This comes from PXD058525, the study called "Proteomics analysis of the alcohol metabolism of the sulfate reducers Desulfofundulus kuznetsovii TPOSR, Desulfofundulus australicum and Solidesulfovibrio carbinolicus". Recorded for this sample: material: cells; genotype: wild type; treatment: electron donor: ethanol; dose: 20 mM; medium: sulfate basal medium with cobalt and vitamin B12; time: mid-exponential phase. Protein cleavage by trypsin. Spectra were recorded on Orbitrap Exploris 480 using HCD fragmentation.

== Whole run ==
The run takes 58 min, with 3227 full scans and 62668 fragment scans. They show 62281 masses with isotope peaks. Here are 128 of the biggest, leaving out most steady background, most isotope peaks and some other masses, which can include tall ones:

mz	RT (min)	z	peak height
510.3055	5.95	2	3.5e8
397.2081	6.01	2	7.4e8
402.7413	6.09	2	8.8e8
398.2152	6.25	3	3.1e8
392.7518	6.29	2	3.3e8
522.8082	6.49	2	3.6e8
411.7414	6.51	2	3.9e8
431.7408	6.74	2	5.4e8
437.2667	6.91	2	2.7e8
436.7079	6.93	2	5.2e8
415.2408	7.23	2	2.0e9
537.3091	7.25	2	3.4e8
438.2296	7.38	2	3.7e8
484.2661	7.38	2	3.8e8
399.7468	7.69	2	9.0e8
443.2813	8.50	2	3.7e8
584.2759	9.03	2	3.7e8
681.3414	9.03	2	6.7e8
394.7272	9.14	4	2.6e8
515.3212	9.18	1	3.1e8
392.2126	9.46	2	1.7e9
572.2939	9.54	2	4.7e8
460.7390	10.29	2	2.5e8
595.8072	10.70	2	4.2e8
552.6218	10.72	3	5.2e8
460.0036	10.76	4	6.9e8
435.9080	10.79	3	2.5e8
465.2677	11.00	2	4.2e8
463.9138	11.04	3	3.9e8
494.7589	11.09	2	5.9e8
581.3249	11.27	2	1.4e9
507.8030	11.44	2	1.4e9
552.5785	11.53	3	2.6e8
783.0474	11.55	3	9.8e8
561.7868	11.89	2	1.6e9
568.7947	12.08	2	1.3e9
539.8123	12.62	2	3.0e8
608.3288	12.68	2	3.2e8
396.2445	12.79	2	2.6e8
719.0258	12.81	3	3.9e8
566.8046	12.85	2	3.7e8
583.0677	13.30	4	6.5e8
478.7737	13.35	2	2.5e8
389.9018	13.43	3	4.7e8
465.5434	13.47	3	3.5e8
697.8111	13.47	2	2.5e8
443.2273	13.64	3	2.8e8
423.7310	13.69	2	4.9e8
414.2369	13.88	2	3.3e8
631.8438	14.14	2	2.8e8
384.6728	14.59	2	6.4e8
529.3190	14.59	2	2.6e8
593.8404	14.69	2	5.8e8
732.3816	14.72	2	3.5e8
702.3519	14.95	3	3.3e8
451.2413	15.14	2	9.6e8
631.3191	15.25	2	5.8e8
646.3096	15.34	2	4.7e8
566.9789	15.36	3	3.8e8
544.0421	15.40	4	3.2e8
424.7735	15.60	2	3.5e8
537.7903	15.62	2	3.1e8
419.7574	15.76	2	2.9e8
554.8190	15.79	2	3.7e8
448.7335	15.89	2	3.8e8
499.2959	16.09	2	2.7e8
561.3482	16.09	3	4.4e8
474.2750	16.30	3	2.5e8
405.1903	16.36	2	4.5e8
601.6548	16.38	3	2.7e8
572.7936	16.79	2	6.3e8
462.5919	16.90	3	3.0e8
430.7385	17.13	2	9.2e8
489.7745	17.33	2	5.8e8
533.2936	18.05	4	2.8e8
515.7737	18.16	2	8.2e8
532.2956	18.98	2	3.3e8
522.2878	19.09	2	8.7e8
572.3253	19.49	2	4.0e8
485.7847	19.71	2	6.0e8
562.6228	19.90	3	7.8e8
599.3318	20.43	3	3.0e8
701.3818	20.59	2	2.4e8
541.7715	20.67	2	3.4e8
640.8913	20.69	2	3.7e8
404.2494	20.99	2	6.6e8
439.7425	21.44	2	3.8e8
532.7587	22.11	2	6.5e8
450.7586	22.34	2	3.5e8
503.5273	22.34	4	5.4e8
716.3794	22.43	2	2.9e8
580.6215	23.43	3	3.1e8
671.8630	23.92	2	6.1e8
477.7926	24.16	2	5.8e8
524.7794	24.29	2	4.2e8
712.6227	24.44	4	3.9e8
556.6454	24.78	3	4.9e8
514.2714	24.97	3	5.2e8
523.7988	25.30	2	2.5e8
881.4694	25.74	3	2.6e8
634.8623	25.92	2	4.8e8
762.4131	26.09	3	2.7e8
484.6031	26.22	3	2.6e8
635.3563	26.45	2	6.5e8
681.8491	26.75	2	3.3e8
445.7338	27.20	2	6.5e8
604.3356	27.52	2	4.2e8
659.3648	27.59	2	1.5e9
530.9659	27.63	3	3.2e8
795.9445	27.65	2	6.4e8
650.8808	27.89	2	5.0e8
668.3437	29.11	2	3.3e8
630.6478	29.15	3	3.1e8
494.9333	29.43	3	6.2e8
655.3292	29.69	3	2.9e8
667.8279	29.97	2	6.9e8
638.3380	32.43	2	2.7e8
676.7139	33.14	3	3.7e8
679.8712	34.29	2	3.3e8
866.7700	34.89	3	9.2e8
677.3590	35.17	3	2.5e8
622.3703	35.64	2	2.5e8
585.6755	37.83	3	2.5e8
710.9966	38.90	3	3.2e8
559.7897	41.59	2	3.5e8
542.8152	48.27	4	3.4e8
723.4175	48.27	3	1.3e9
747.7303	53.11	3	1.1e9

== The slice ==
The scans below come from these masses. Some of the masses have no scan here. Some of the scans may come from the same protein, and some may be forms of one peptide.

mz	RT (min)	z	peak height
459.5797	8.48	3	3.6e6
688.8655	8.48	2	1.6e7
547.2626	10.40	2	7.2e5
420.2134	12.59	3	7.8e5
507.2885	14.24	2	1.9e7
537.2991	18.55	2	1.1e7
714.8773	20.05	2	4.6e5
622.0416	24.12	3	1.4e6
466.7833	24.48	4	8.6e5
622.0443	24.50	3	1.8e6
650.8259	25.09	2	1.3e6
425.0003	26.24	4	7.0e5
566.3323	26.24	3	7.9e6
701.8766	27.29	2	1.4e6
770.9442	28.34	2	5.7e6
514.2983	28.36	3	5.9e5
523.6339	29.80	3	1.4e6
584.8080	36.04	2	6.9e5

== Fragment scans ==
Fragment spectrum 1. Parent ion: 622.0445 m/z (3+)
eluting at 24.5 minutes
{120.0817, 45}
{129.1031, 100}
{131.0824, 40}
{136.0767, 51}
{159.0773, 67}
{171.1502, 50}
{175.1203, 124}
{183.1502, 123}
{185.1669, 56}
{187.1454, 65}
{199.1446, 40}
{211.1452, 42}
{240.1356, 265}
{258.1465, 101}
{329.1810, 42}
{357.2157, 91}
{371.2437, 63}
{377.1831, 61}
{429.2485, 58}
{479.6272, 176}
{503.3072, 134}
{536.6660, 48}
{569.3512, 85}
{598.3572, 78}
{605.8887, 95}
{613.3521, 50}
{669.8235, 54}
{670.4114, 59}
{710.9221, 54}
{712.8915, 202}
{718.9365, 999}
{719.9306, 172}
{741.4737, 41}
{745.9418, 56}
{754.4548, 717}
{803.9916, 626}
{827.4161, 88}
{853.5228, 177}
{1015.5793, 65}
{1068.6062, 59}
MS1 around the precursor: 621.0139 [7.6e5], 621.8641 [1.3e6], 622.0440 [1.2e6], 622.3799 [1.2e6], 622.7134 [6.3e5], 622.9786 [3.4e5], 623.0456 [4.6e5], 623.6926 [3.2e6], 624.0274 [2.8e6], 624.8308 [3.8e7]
Candidate peptides: {"ASVVAPEKVIESPLLRR": 0.99}
Ion assignments:
- a2, 131.08
- b2, 159.08
- VV-CO internal, 171.15
- y1, 175.12
- PL-CO internal, 183.15
- VV internal, 199.14
- PL internal, 211.15
- b3-H2O, 240.14
- b3, 258.15
- b4, 357.22
- y6++, 371.24
- y15+++, 569.35
- y10++, 605.89
- y11++, 670.41
- y12++, 718.94
- y6, 741.47
- y13-NH3++, 745.94
- y13++, 754.45
- y14++, 803.99
- y15++, 853.52

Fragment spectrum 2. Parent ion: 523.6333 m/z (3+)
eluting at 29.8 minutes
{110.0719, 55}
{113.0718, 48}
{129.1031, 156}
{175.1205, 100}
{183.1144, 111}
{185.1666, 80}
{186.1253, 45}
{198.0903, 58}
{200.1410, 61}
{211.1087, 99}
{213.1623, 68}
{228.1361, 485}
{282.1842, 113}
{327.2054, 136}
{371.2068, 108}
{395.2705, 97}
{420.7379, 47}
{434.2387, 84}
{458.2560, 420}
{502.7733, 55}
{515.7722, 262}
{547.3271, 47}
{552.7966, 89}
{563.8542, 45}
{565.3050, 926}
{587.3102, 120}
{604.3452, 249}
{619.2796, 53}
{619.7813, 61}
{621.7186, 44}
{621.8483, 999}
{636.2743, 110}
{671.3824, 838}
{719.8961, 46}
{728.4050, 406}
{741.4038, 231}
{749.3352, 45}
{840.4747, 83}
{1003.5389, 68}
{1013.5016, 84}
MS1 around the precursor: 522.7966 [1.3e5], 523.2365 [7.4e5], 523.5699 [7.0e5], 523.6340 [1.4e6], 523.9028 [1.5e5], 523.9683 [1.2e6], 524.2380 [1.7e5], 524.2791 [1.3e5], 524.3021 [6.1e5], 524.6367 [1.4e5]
Candidate peptides: {"LNVLVDAAELEARR": 0.99}
Ion assignments:
- y1, 175.12
- VL-CO internal, 185.17
- a2, 200.14
- b2-NH3, 211.11
- VL internal, 213.16
- b2, 228.14
- b3, 327.21
- y8++, 458.26
- y9++, 515.77
- y10++, 565.31
- y11++, 621.85
- y12++, 671.38
- y13-NH3++, 719.90
- y13++, 728.41
- y9-NH3, 1013.50

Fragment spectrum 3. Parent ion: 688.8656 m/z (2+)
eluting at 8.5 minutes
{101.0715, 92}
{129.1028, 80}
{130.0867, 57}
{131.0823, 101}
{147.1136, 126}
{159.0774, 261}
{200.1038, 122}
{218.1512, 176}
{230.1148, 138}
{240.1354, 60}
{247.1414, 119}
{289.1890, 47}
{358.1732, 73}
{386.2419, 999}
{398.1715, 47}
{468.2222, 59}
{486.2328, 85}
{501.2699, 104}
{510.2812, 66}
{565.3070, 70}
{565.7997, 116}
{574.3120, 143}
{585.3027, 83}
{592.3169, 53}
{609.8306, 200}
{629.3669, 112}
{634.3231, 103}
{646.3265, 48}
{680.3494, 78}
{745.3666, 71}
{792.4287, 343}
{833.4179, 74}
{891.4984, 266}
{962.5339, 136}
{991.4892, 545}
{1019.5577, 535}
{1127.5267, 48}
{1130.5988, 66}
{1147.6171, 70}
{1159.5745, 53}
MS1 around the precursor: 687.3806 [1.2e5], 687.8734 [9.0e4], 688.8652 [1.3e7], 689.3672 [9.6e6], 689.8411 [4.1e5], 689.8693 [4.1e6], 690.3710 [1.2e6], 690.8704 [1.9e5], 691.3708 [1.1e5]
Candidate peptides: {"SAAQGAVYKDPAAK": 0.99}
Ion assignments:
- immonium Q, 101.07
- y1-H2O, 129.10
- y1-NH3, 130.09
- a2, 131.08
- y1, 147.11
- b2, 159.08
- AQ internal, 200.10
- y2, 218.15
- b3, 230.11
- PAA internal, 240.14
- y3, 289.19
- b4, 358.17
- y4, 386.24
- b5-NH3, 398.17
- b6-H2O, 468.22
- b6, 486.23
- y5, 501.27
- y10++, 510.28
- y11-H2O++, 565.31
- y11-NH3++, 565.80
- y11++, 574.31
- b7, 585.30
- y12++, 609.83
- y6, 629.37
- precursor-NH3++, 680.35
- y7, 792.43
- y8, 891.50
- y9, 962.53
- b10, 991.49
- y10, 1019.56
- y11-NH3, 1130.60
- y11, 1147.62
- b12, 1159.57

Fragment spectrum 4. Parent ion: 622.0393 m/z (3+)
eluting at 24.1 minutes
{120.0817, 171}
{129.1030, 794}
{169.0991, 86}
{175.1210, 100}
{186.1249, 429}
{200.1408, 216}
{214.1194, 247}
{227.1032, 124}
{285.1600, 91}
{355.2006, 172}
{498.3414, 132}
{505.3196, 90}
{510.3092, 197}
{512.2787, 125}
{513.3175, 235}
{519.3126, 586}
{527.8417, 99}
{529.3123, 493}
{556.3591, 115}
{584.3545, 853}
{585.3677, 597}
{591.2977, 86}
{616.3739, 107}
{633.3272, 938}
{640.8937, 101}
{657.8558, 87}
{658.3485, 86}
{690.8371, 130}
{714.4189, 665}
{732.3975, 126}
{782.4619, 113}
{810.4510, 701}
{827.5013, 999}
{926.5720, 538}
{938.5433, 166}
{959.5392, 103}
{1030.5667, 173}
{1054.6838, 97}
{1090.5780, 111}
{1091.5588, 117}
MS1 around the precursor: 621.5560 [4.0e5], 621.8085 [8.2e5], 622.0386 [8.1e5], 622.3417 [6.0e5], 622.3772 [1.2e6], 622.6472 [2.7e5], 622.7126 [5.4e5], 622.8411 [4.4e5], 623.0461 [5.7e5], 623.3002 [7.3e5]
Candidate peptides: {"RASVVAPEKVIESPLLR": 0.90}
Ion assignments:
- AP internal, 169.10
- y1, 175.12
- PE internal, 227.10
- PEK internal, 355.20
- y4, 498.34
- b10-H2O++, 510.31
- b5, 513.32
- b10++, 519.31
- y9++, 527.84
- a6, 556.36
- b6, 584.35
- y5, 585.37
- precursor-NH3+++, 616.37
- y11++, 640.89
- y6, 714.42
- b8, 810.45
- y7, 827.50
- y8, 926.57
- b9, 938.54

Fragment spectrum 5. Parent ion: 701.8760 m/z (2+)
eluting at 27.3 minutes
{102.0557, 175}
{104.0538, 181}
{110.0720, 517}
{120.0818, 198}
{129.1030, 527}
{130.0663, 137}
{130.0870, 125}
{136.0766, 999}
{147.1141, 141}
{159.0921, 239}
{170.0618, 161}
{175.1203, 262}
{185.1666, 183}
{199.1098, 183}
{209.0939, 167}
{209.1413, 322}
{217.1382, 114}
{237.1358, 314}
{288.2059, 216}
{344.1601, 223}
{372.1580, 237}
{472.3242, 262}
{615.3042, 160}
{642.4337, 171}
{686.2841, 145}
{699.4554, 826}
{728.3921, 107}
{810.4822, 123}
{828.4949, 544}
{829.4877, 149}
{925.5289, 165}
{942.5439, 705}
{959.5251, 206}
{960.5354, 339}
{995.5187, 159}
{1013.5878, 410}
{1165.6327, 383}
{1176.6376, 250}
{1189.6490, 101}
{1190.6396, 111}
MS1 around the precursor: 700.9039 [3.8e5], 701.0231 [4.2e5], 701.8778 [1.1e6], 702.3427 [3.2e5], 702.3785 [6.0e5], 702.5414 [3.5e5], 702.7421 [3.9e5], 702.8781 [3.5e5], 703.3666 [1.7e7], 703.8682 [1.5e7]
Candidate peptides: {"EPYANEGGIAILR": 0.99}
Ion assignments:
- a1, 102.06
- immonium Y, 136.08
- y1, 175.12
- a2, 199.11
- b2-H2O, 209.09
- y2, 288.21
- b3-H2O, 372.16
- y4, 472.32
- y6, 642.43
- b6-H2O, 686.28
- y7, 699.46
- y8-H2O, 810.48
- y8, 828.49
- y9-NH3, 925.53
- y9, 942.54
- y10, 1013.59
- y11, 1176.64

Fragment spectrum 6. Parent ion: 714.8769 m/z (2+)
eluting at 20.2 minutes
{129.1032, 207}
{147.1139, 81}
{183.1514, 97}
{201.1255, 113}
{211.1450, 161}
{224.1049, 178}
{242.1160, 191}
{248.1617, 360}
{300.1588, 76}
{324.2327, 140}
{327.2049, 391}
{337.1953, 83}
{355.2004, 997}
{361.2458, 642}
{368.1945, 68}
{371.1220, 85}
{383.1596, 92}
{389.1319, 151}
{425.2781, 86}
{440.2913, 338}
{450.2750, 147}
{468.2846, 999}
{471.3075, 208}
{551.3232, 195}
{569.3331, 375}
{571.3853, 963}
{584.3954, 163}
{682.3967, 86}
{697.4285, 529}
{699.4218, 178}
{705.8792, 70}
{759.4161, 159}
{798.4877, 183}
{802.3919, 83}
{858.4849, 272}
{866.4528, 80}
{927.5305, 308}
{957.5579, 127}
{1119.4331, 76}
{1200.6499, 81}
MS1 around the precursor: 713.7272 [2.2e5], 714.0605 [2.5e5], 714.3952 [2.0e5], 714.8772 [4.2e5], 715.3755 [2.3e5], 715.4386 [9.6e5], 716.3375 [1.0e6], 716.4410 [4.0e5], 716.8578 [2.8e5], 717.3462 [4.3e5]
Candidate peptides: {"DGDTIEVDIPARK": 0.90}
Ion assignments:
- y1-H2O, 129.10
- y1, 147.11
- b4-H2O, 371.12
- b4, 389.13
- y4, 471.31
- y5, 584.40
- y6-NH3, 682.40
- y6, 699.42
- precursor-H2O++, 705.88
- y7, 798.49
- y8, 927.53
Probable second peptide in the scan: EVGDAVVSIQGQAR (2+), giving y7 759.42, y8 858.48, y9 957.56, y12 1200.65

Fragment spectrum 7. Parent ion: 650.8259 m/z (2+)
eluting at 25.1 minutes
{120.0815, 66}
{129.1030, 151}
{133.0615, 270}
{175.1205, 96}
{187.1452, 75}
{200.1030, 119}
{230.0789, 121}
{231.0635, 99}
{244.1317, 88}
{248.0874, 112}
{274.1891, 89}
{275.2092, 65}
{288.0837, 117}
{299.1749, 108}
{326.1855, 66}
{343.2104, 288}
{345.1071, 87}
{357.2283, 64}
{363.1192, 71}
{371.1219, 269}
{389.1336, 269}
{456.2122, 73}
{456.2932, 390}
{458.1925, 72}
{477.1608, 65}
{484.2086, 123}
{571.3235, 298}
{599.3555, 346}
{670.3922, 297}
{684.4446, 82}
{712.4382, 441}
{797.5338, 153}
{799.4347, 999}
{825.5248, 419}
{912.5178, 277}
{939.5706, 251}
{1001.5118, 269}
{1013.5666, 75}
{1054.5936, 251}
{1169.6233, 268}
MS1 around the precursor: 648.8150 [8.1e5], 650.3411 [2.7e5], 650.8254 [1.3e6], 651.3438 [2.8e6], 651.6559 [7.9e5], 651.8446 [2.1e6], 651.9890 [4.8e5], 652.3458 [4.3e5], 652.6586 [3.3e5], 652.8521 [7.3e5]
Compared with scan 6, this peptide measures about 128.10 Da lighter. Shared peaks include that scan's b4. Shifted by that mass: scan 6's y4 to 343.21 (y3 here), y5 to 456.29 (y4 here), y6 to 571.32 (y5 here), y7 to 670.39 (y6 here), y8 to 799.43 (y7 here).
Candidate peptides: {"DGDTIEVDIPAR": 0.99}
Ion assignments:
- y1, 175.12
- b3, 288.08
- y3-NH3, 326.19
- y3, 343.21
- b4-H2O, 371.12
- b4, 389.13
- y4, 456.29
- b5-H2O, 484.21
- y5, 571.32
- y6, 670.39
- y7, 799.43
- y8, 912.52
- y9, 1013.57
Probable second peptide in the scan: LSRLEILNDDN (2+), giving y1 133.06, y2 248.09, b3 357.23, y3 363.12, y4 477.16, b5 599.36, b6 712.44, b7 825.52, b8 939.57, b9 1054.59, b10 1169.62

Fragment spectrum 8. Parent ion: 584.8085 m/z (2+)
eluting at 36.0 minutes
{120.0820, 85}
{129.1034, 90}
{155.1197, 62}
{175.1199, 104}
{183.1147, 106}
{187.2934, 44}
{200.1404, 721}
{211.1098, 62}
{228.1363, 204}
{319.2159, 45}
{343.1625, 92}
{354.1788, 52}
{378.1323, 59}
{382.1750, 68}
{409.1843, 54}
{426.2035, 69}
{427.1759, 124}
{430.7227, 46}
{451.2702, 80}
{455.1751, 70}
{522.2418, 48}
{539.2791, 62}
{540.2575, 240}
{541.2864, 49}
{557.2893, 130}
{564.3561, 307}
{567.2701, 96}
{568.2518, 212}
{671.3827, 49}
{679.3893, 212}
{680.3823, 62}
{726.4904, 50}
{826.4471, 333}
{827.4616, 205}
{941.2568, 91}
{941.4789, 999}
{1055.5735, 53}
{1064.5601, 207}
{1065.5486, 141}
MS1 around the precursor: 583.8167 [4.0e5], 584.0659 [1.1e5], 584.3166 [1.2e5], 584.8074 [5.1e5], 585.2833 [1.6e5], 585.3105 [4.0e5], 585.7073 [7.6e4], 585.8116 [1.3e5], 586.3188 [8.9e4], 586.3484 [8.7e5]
Candidate peptides: {"NLDFDILYR": 0.99}
Ion assignments:
- immonium F, 120.08
- y1, 175.12
- a2, 200.14
- b2-NH3, 211.11
- b2, 228.14
- b3, 343.16
- DFD internal, 378.13
- y3, 451.27
- y4, 564.36
- y5, 679.39
- y6, 826.45
- y7, 941.48

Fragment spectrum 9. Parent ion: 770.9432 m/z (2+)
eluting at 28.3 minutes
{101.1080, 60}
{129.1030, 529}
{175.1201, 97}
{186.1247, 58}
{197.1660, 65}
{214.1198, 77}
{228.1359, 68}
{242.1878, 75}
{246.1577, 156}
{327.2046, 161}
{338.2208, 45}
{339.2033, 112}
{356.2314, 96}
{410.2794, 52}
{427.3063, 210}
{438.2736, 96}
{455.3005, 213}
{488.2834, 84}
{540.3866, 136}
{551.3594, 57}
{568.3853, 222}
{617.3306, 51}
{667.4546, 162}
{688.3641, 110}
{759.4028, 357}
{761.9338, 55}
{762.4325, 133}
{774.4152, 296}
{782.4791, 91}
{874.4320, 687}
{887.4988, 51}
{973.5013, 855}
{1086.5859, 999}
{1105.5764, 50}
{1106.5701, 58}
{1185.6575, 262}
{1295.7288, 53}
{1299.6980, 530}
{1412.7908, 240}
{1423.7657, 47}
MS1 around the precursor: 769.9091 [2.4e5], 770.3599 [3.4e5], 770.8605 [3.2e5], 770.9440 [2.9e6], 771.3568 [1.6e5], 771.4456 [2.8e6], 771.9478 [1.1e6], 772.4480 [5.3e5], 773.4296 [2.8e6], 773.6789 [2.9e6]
Candidate peptides: {"KLNVLVDAAELEAR": 0.99}
Ion assignments:
- a1, 101.11
- y1, 175.12
- NV-CO internal, 186.12
- NV internal, 214.12
- LN internal, 228.14
- b2, 242.19
- y2, 246.16
- LNV internal, 327.20
- b3-H2O, 338.22
- b3-NH3, 339.20
- b3, 356.23
- a4, 427.31
- b4-NH3, 438.27
- b4, 455.30
- y4, 488.28
- a5, 540.39
- b5-NH3, 551.36
- b5, 568.39
- y5, 617.33
- b6, 667.45
- y6, 688.36
- y7, 759.40
- precursor-H2O++, 761.93
- precursor-NH3++, 762.43
- b7, 782.48
- y8, 874.43
- y9, 973.50
- y10, 1086.59
- y11, 1185.66
- b12, 1295.73
- y12, 1299.70
- y13, 1412.79

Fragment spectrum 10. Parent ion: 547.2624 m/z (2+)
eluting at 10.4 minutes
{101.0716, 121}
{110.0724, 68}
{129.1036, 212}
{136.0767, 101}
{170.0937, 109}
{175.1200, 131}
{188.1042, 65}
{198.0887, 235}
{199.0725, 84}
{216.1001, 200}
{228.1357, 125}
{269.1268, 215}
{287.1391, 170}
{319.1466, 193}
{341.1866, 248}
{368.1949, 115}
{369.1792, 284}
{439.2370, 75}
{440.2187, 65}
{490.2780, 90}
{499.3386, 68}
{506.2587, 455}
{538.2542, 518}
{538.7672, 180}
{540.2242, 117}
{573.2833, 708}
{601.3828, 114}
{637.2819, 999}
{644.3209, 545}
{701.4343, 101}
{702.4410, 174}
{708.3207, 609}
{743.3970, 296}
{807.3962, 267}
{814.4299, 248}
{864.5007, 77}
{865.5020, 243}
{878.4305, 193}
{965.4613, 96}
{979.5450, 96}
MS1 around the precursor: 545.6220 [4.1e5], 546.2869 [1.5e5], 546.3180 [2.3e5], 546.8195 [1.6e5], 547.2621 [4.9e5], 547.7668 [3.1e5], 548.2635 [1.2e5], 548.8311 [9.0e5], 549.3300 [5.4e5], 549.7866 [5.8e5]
Candidate peptides: {"QSAVAPSMM(+15.99)R": 0.50, "QSAVAPSM(+15.99)MR": 0.45}
The site of the modification is ambiguous.
Ion assignments (first sequence):
- a1, 101.07
- y1, 175.12
- a2, 188.10
- b2-H2O, 198.09
- b2-NH3, 199.07
- b2, 216.10
- b3-H2O, 269.13
- b3, 287.14
- y5++, 319.15
- b4-H2O, 368.19
- b4-NH3, 369.18
- b5-H2O, 439.24
- b5-NH3, 440.22
- precursor-H2O++, 538.25
- y4, 540.22
- y5-CH4SO, 573.28
- y5, 637.28
- y6-CH4SO, 644.32
- y6, 708.32
- y7-CH4SO, 743.40
- y7, 807.40
- y8-CH4SO, 814.43
- y8, 878.43
- y9, 965.46

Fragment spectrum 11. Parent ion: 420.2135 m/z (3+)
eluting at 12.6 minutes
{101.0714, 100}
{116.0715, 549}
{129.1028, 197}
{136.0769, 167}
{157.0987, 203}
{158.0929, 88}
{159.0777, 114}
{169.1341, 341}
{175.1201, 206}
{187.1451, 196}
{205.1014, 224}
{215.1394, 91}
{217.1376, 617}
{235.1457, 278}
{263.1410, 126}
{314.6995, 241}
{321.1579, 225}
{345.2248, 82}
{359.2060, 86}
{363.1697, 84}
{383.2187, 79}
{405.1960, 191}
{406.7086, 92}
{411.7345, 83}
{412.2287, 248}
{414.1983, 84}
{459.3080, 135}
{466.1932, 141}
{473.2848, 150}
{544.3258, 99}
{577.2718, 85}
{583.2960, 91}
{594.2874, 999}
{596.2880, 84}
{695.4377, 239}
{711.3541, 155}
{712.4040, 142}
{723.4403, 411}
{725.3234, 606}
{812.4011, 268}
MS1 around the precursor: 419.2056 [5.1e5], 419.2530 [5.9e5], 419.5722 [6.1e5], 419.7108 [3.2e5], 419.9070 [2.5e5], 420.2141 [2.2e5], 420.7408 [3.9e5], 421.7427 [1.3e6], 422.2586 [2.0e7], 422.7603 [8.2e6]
Candidate peptides: {"TMTITGAAEAHR": 0.90}
Ion assignments:
- y1-NH3, 158.09
- y1, 175.12
- a2, 205.10
- y3, 383.22
- y8++, 406.71
- y5, 583.30
- y7, 711.35
- y8, 812.40

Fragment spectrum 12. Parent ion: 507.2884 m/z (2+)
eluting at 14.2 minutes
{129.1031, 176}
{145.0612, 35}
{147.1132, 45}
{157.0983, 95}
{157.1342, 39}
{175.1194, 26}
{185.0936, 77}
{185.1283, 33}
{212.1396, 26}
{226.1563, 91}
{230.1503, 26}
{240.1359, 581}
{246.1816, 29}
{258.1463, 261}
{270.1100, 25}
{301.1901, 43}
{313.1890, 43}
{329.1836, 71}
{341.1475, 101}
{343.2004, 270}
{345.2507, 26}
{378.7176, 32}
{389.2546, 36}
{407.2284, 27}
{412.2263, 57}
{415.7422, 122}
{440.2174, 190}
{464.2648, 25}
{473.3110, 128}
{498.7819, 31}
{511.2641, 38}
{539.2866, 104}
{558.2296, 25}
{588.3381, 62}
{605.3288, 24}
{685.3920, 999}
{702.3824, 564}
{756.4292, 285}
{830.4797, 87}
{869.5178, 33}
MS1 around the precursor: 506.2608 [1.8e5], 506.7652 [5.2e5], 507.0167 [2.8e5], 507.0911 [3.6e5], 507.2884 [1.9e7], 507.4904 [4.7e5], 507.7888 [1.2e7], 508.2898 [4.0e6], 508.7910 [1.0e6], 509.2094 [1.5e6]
Candidate peptides: {"GSLAPDGAVVK": 0.99}
Ion assignments:
- y1-H2O, 129.10
- b2, 145.06
- y1, 147.11
- LA-CO internal, 157.13
- LA internal, 185.13
- a3, 230.15
- b3-H2O, 240.14
- y2, 246.18
- b3, 258.15
- PDG internal, 270.11
- a4, 301.19
- b4, 329.18
- APDG internal, 341.15
- y7++, 343.20
- y3, 345.25
- y8++, 378.72
- PDGAV internal, 440.22
- y5, 473.31
- PDGAVV internal, 539.29
- y6, 588.34
- y7, 685.39
- y8, 756.43
- y9, 869.52

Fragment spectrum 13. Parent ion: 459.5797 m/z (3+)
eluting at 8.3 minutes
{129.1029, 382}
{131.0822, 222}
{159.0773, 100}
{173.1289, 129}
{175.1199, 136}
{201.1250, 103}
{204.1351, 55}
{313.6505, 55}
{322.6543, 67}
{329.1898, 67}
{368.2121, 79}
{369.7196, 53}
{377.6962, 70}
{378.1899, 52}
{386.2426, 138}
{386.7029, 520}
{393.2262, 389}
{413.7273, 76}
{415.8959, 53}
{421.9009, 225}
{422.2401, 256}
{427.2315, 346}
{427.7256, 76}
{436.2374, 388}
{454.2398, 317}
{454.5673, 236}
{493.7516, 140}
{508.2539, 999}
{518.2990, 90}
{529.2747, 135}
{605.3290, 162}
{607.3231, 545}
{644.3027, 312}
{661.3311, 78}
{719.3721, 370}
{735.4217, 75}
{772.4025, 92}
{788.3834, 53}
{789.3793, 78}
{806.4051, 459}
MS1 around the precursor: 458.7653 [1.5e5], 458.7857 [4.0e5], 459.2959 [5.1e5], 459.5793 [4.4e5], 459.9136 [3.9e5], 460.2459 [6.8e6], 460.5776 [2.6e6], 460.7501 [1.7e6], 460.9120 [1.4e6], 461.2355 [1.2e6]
Candidate peptides: {"SAAQGAVYKDPAAK": 0.60}
Ion assignments:
- y1-H2O, 129.10
- a2, 131.08
- b2, 159.08
- y2-NH3, 201.13
- y4, 386.24

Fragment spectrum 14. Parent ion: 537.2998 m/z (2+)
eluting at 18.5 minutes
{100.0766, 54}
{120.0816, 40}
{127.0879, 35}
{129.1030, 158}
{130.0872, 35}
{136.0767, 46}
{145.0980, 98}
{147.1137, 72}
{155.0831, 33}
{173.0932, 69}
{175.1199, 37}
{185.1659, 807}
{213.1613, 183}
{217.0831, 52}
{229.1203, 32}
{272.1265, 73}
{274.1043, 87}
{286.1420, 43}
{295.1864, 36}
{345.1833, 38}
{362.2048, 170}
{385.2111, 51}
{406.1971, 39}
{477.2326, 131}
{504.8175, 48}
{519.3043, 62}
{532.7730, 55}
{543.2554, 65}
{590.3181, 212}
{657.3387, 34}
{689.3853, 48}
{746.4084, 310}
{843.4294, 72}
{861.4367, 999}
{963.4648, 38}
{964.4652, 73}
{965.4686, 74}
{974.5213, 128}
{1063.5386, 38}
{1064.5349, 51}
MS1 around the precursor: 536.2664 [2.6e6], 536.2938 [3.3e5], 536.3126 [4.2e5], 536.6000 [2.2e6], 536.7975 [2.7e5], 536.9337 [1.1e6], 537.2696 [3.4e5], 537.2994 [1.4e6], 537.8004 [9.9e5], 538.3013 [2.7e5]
Candidate peptides: {"VIDGVLDGSAK": 0.99}
Ion assignments:
- y1-H2O, 129.10
- y1-NH3, 130.09
- y1, 147.11
- a2, 185.17
- b2, 213.16
- ID internal, 229.12
- DGV internal, 272.13
- IDG internal, 286.14
- y4, 362.20
- b4, 385.21
- y5, 477.23
- y6, 590.32
- y7, 689.39
- y8, 746.41
- y9-H2O, 843.43
- y9, 861.44
- y10, 974.52

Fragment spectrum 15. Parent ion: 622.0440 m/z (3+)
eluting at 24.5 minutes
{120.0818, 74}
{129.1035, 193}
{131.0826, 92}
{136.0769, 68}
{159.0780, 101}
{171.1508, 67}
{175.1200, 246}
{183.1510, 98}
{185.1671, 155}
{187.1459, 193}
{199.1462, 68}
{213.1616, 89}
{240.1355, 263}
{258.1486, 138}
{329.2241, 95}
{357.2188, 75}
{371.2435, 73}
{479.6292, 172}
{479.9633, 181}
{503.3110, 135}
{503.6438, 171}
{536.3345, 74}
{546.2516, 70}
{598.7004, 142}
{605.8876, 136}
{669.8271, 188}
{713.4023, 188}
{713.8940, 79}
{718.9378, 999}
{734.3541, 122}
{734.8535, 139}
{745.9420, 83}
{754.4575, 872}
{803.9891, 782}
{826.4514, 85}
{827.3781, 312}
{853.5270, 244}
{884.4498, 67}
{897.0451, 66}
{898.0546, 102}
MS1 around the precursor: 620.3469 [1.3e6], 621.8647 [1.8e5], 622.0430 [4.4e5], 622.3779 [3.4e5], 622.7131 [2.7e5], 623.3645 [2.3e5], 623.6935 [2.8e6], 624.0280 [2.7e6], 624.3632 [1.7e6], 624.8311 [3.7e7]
Same precursor as scan 1 and at about the same time. Shared peaks include scan 1's b4, y1, y6++, y10++, y12++, y13++, y14++ and y15++.
Candidate peptides: {"ASVVAPEKVIESPLLRR": 0.99}
Ion assignments:
- a2, 131.08
- b2, 159.08
- VV-CO internal, 171.15
- y1, 175.12
- VI-CO internal, 185.17
- VV internal, 199.15
- VI internal, 213.16
- b3-H2O, 240.14
- b3, 258.15
- a4, 329.22
- b4, 357.22
- y6++, 371.24
- y14+++, 536.33
- y10++, 605.89
- y12++, 718.94
- y13-NH3++, 745.94
- y13++, 754.46
- y14++, 803.99
- y15++, 853.53
- y16++, 897.05

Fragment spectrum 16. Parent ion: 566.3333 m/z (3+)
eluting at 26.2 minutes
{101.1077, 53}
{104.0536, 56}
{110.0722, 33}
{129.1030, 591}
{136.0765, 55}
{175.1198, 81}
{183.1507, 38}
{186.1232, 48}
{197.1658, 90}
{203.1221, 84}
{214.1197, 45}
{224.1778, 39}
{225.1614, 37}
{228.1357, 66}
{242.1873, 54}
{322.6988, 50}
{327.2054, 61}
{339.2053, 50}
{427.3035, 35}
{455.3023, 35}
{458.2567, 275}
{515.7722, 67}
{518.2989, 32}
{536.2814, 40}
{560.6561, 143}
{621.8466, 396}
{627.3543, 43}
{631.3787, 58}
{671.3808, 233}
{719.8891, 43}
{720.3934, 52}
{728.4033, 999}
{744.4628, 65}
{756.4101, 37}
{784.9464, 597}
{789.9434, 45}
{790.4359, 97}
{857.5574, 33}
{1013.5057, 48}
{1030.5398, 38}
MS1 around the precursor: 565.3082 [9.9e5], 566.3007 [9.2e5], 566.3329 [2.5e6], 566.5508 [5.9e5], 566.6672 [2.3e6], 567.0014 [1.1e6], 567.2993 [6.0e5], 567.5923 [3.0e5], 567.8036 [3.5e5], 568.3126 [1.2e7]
Relative to scan 2, the neutral mass is about 128.10 Da heavier. Recurring here: that scan's y1, y8++, y9++, y11++, y12++ and y13++. Shifted by that mass: scan 2's b3 to 455.30 (b4 here).
Candidate peptides: {"KLNVLVDAAELEARR": 0.99}
Ion assignments:
- a1, 101.11
- y1, 175.12
- NV-CO internal, 186.12
- NV internal, 214.12
- b2-H2O, 224.18
- b2-NH3, 225.16
- LN internal, 228.14
- b2, 242.19
- y5++, 322.70
- LNV internal, 327.21
- b3-NH3, 339.21
- a4, 427.30
- b4, 455.30
- y8++, 458.26
- y9++, 515.77
- b10-H2O++, 518.30
- precursor-NH3+++, 560.66
- y11++, 621.85
- y5-NH3, 627.35
- y12++, 671.38
- y13-NH3++, 719.89
- y13-NH3++ isotope, 720.39
- y13++, 728.40
- y6-NH3, 756.41
- y14++, 784.95
- y9-NH3, 1013.51
- y9, 1030.54

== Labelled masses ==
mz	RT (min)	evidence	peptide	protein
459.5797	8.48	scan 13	SAAQGAVYKDPAAK (uncertain)	ilvD, if the peptide is right
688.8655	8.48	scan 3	SAAQGAVYKDPAAK	ilvD
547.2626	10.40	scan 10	QSAVAPSMM(+15.99)R (site uncertain)	ilvD
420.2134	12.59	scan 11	TMTITGAAEAHR	Na(+)/H(+) antiporter subunit D (A0A4P6I2J2)
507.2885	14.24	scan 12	GSLAPDGAVVK	ilvD
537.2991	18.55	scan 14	VIDGVLDGSAK	Na(+)/H(+) antiporter subunit D (A0A4P6I2J2)
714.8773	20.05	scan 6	DGDTIEVDIPARK	ilvD
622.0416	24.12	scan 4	RASVVAPEKVIESPLLR	ilvD
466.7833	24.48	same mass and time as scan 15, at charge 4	ASVVAPEKVIESPLLRR	ilvD
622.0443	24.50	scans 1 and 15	ASVVAPEKVIESPLLRR	ilvD
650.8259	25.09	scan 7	DGDTIEVDIPAR	ilvD
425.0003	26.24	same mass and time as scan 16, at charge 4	KLNVLVDAAELEARR	ilvD
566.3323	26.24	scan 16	KLNVLVDAAELEARR	ilvD
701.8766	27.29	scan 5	EPYANEGGIAILR	ilvD
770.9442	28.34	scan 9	KLNVLVDAAELEAR	ilvD
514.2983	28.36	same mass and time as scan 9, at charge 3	KLNVLVDAAELEAR	ilvD
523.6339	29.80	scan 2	LNVLVDAAELEARR	ilvD
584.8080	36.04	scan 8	NLDFDILYR	Na(+)/H(+) antiporter subunit D (A0A4P6I2J2)

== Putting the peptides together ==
- Scans 1, 2, 3, 4, 5, 6, 7, 9, 10, 12, 15 and 16: 11 peptides of Dihydroxy-acid dehydratase (ilvD, A0A4P6HF65, Solidesulfovibrio carbinolicus). These scans cover residues 366-399, 495-538 and 545-558 of its 558 residues. Scan 13 may belong here too.
- Scans 8, 11 and 14: 3 peptides of Na(+)/H(+) antiporter subunit D (C3Y92_12760, A0A4P6I2J2, Solidesulfovibrio carbinolicus). These scans cover residues 377-388, 499-507 and 554-564 of its 603 residues.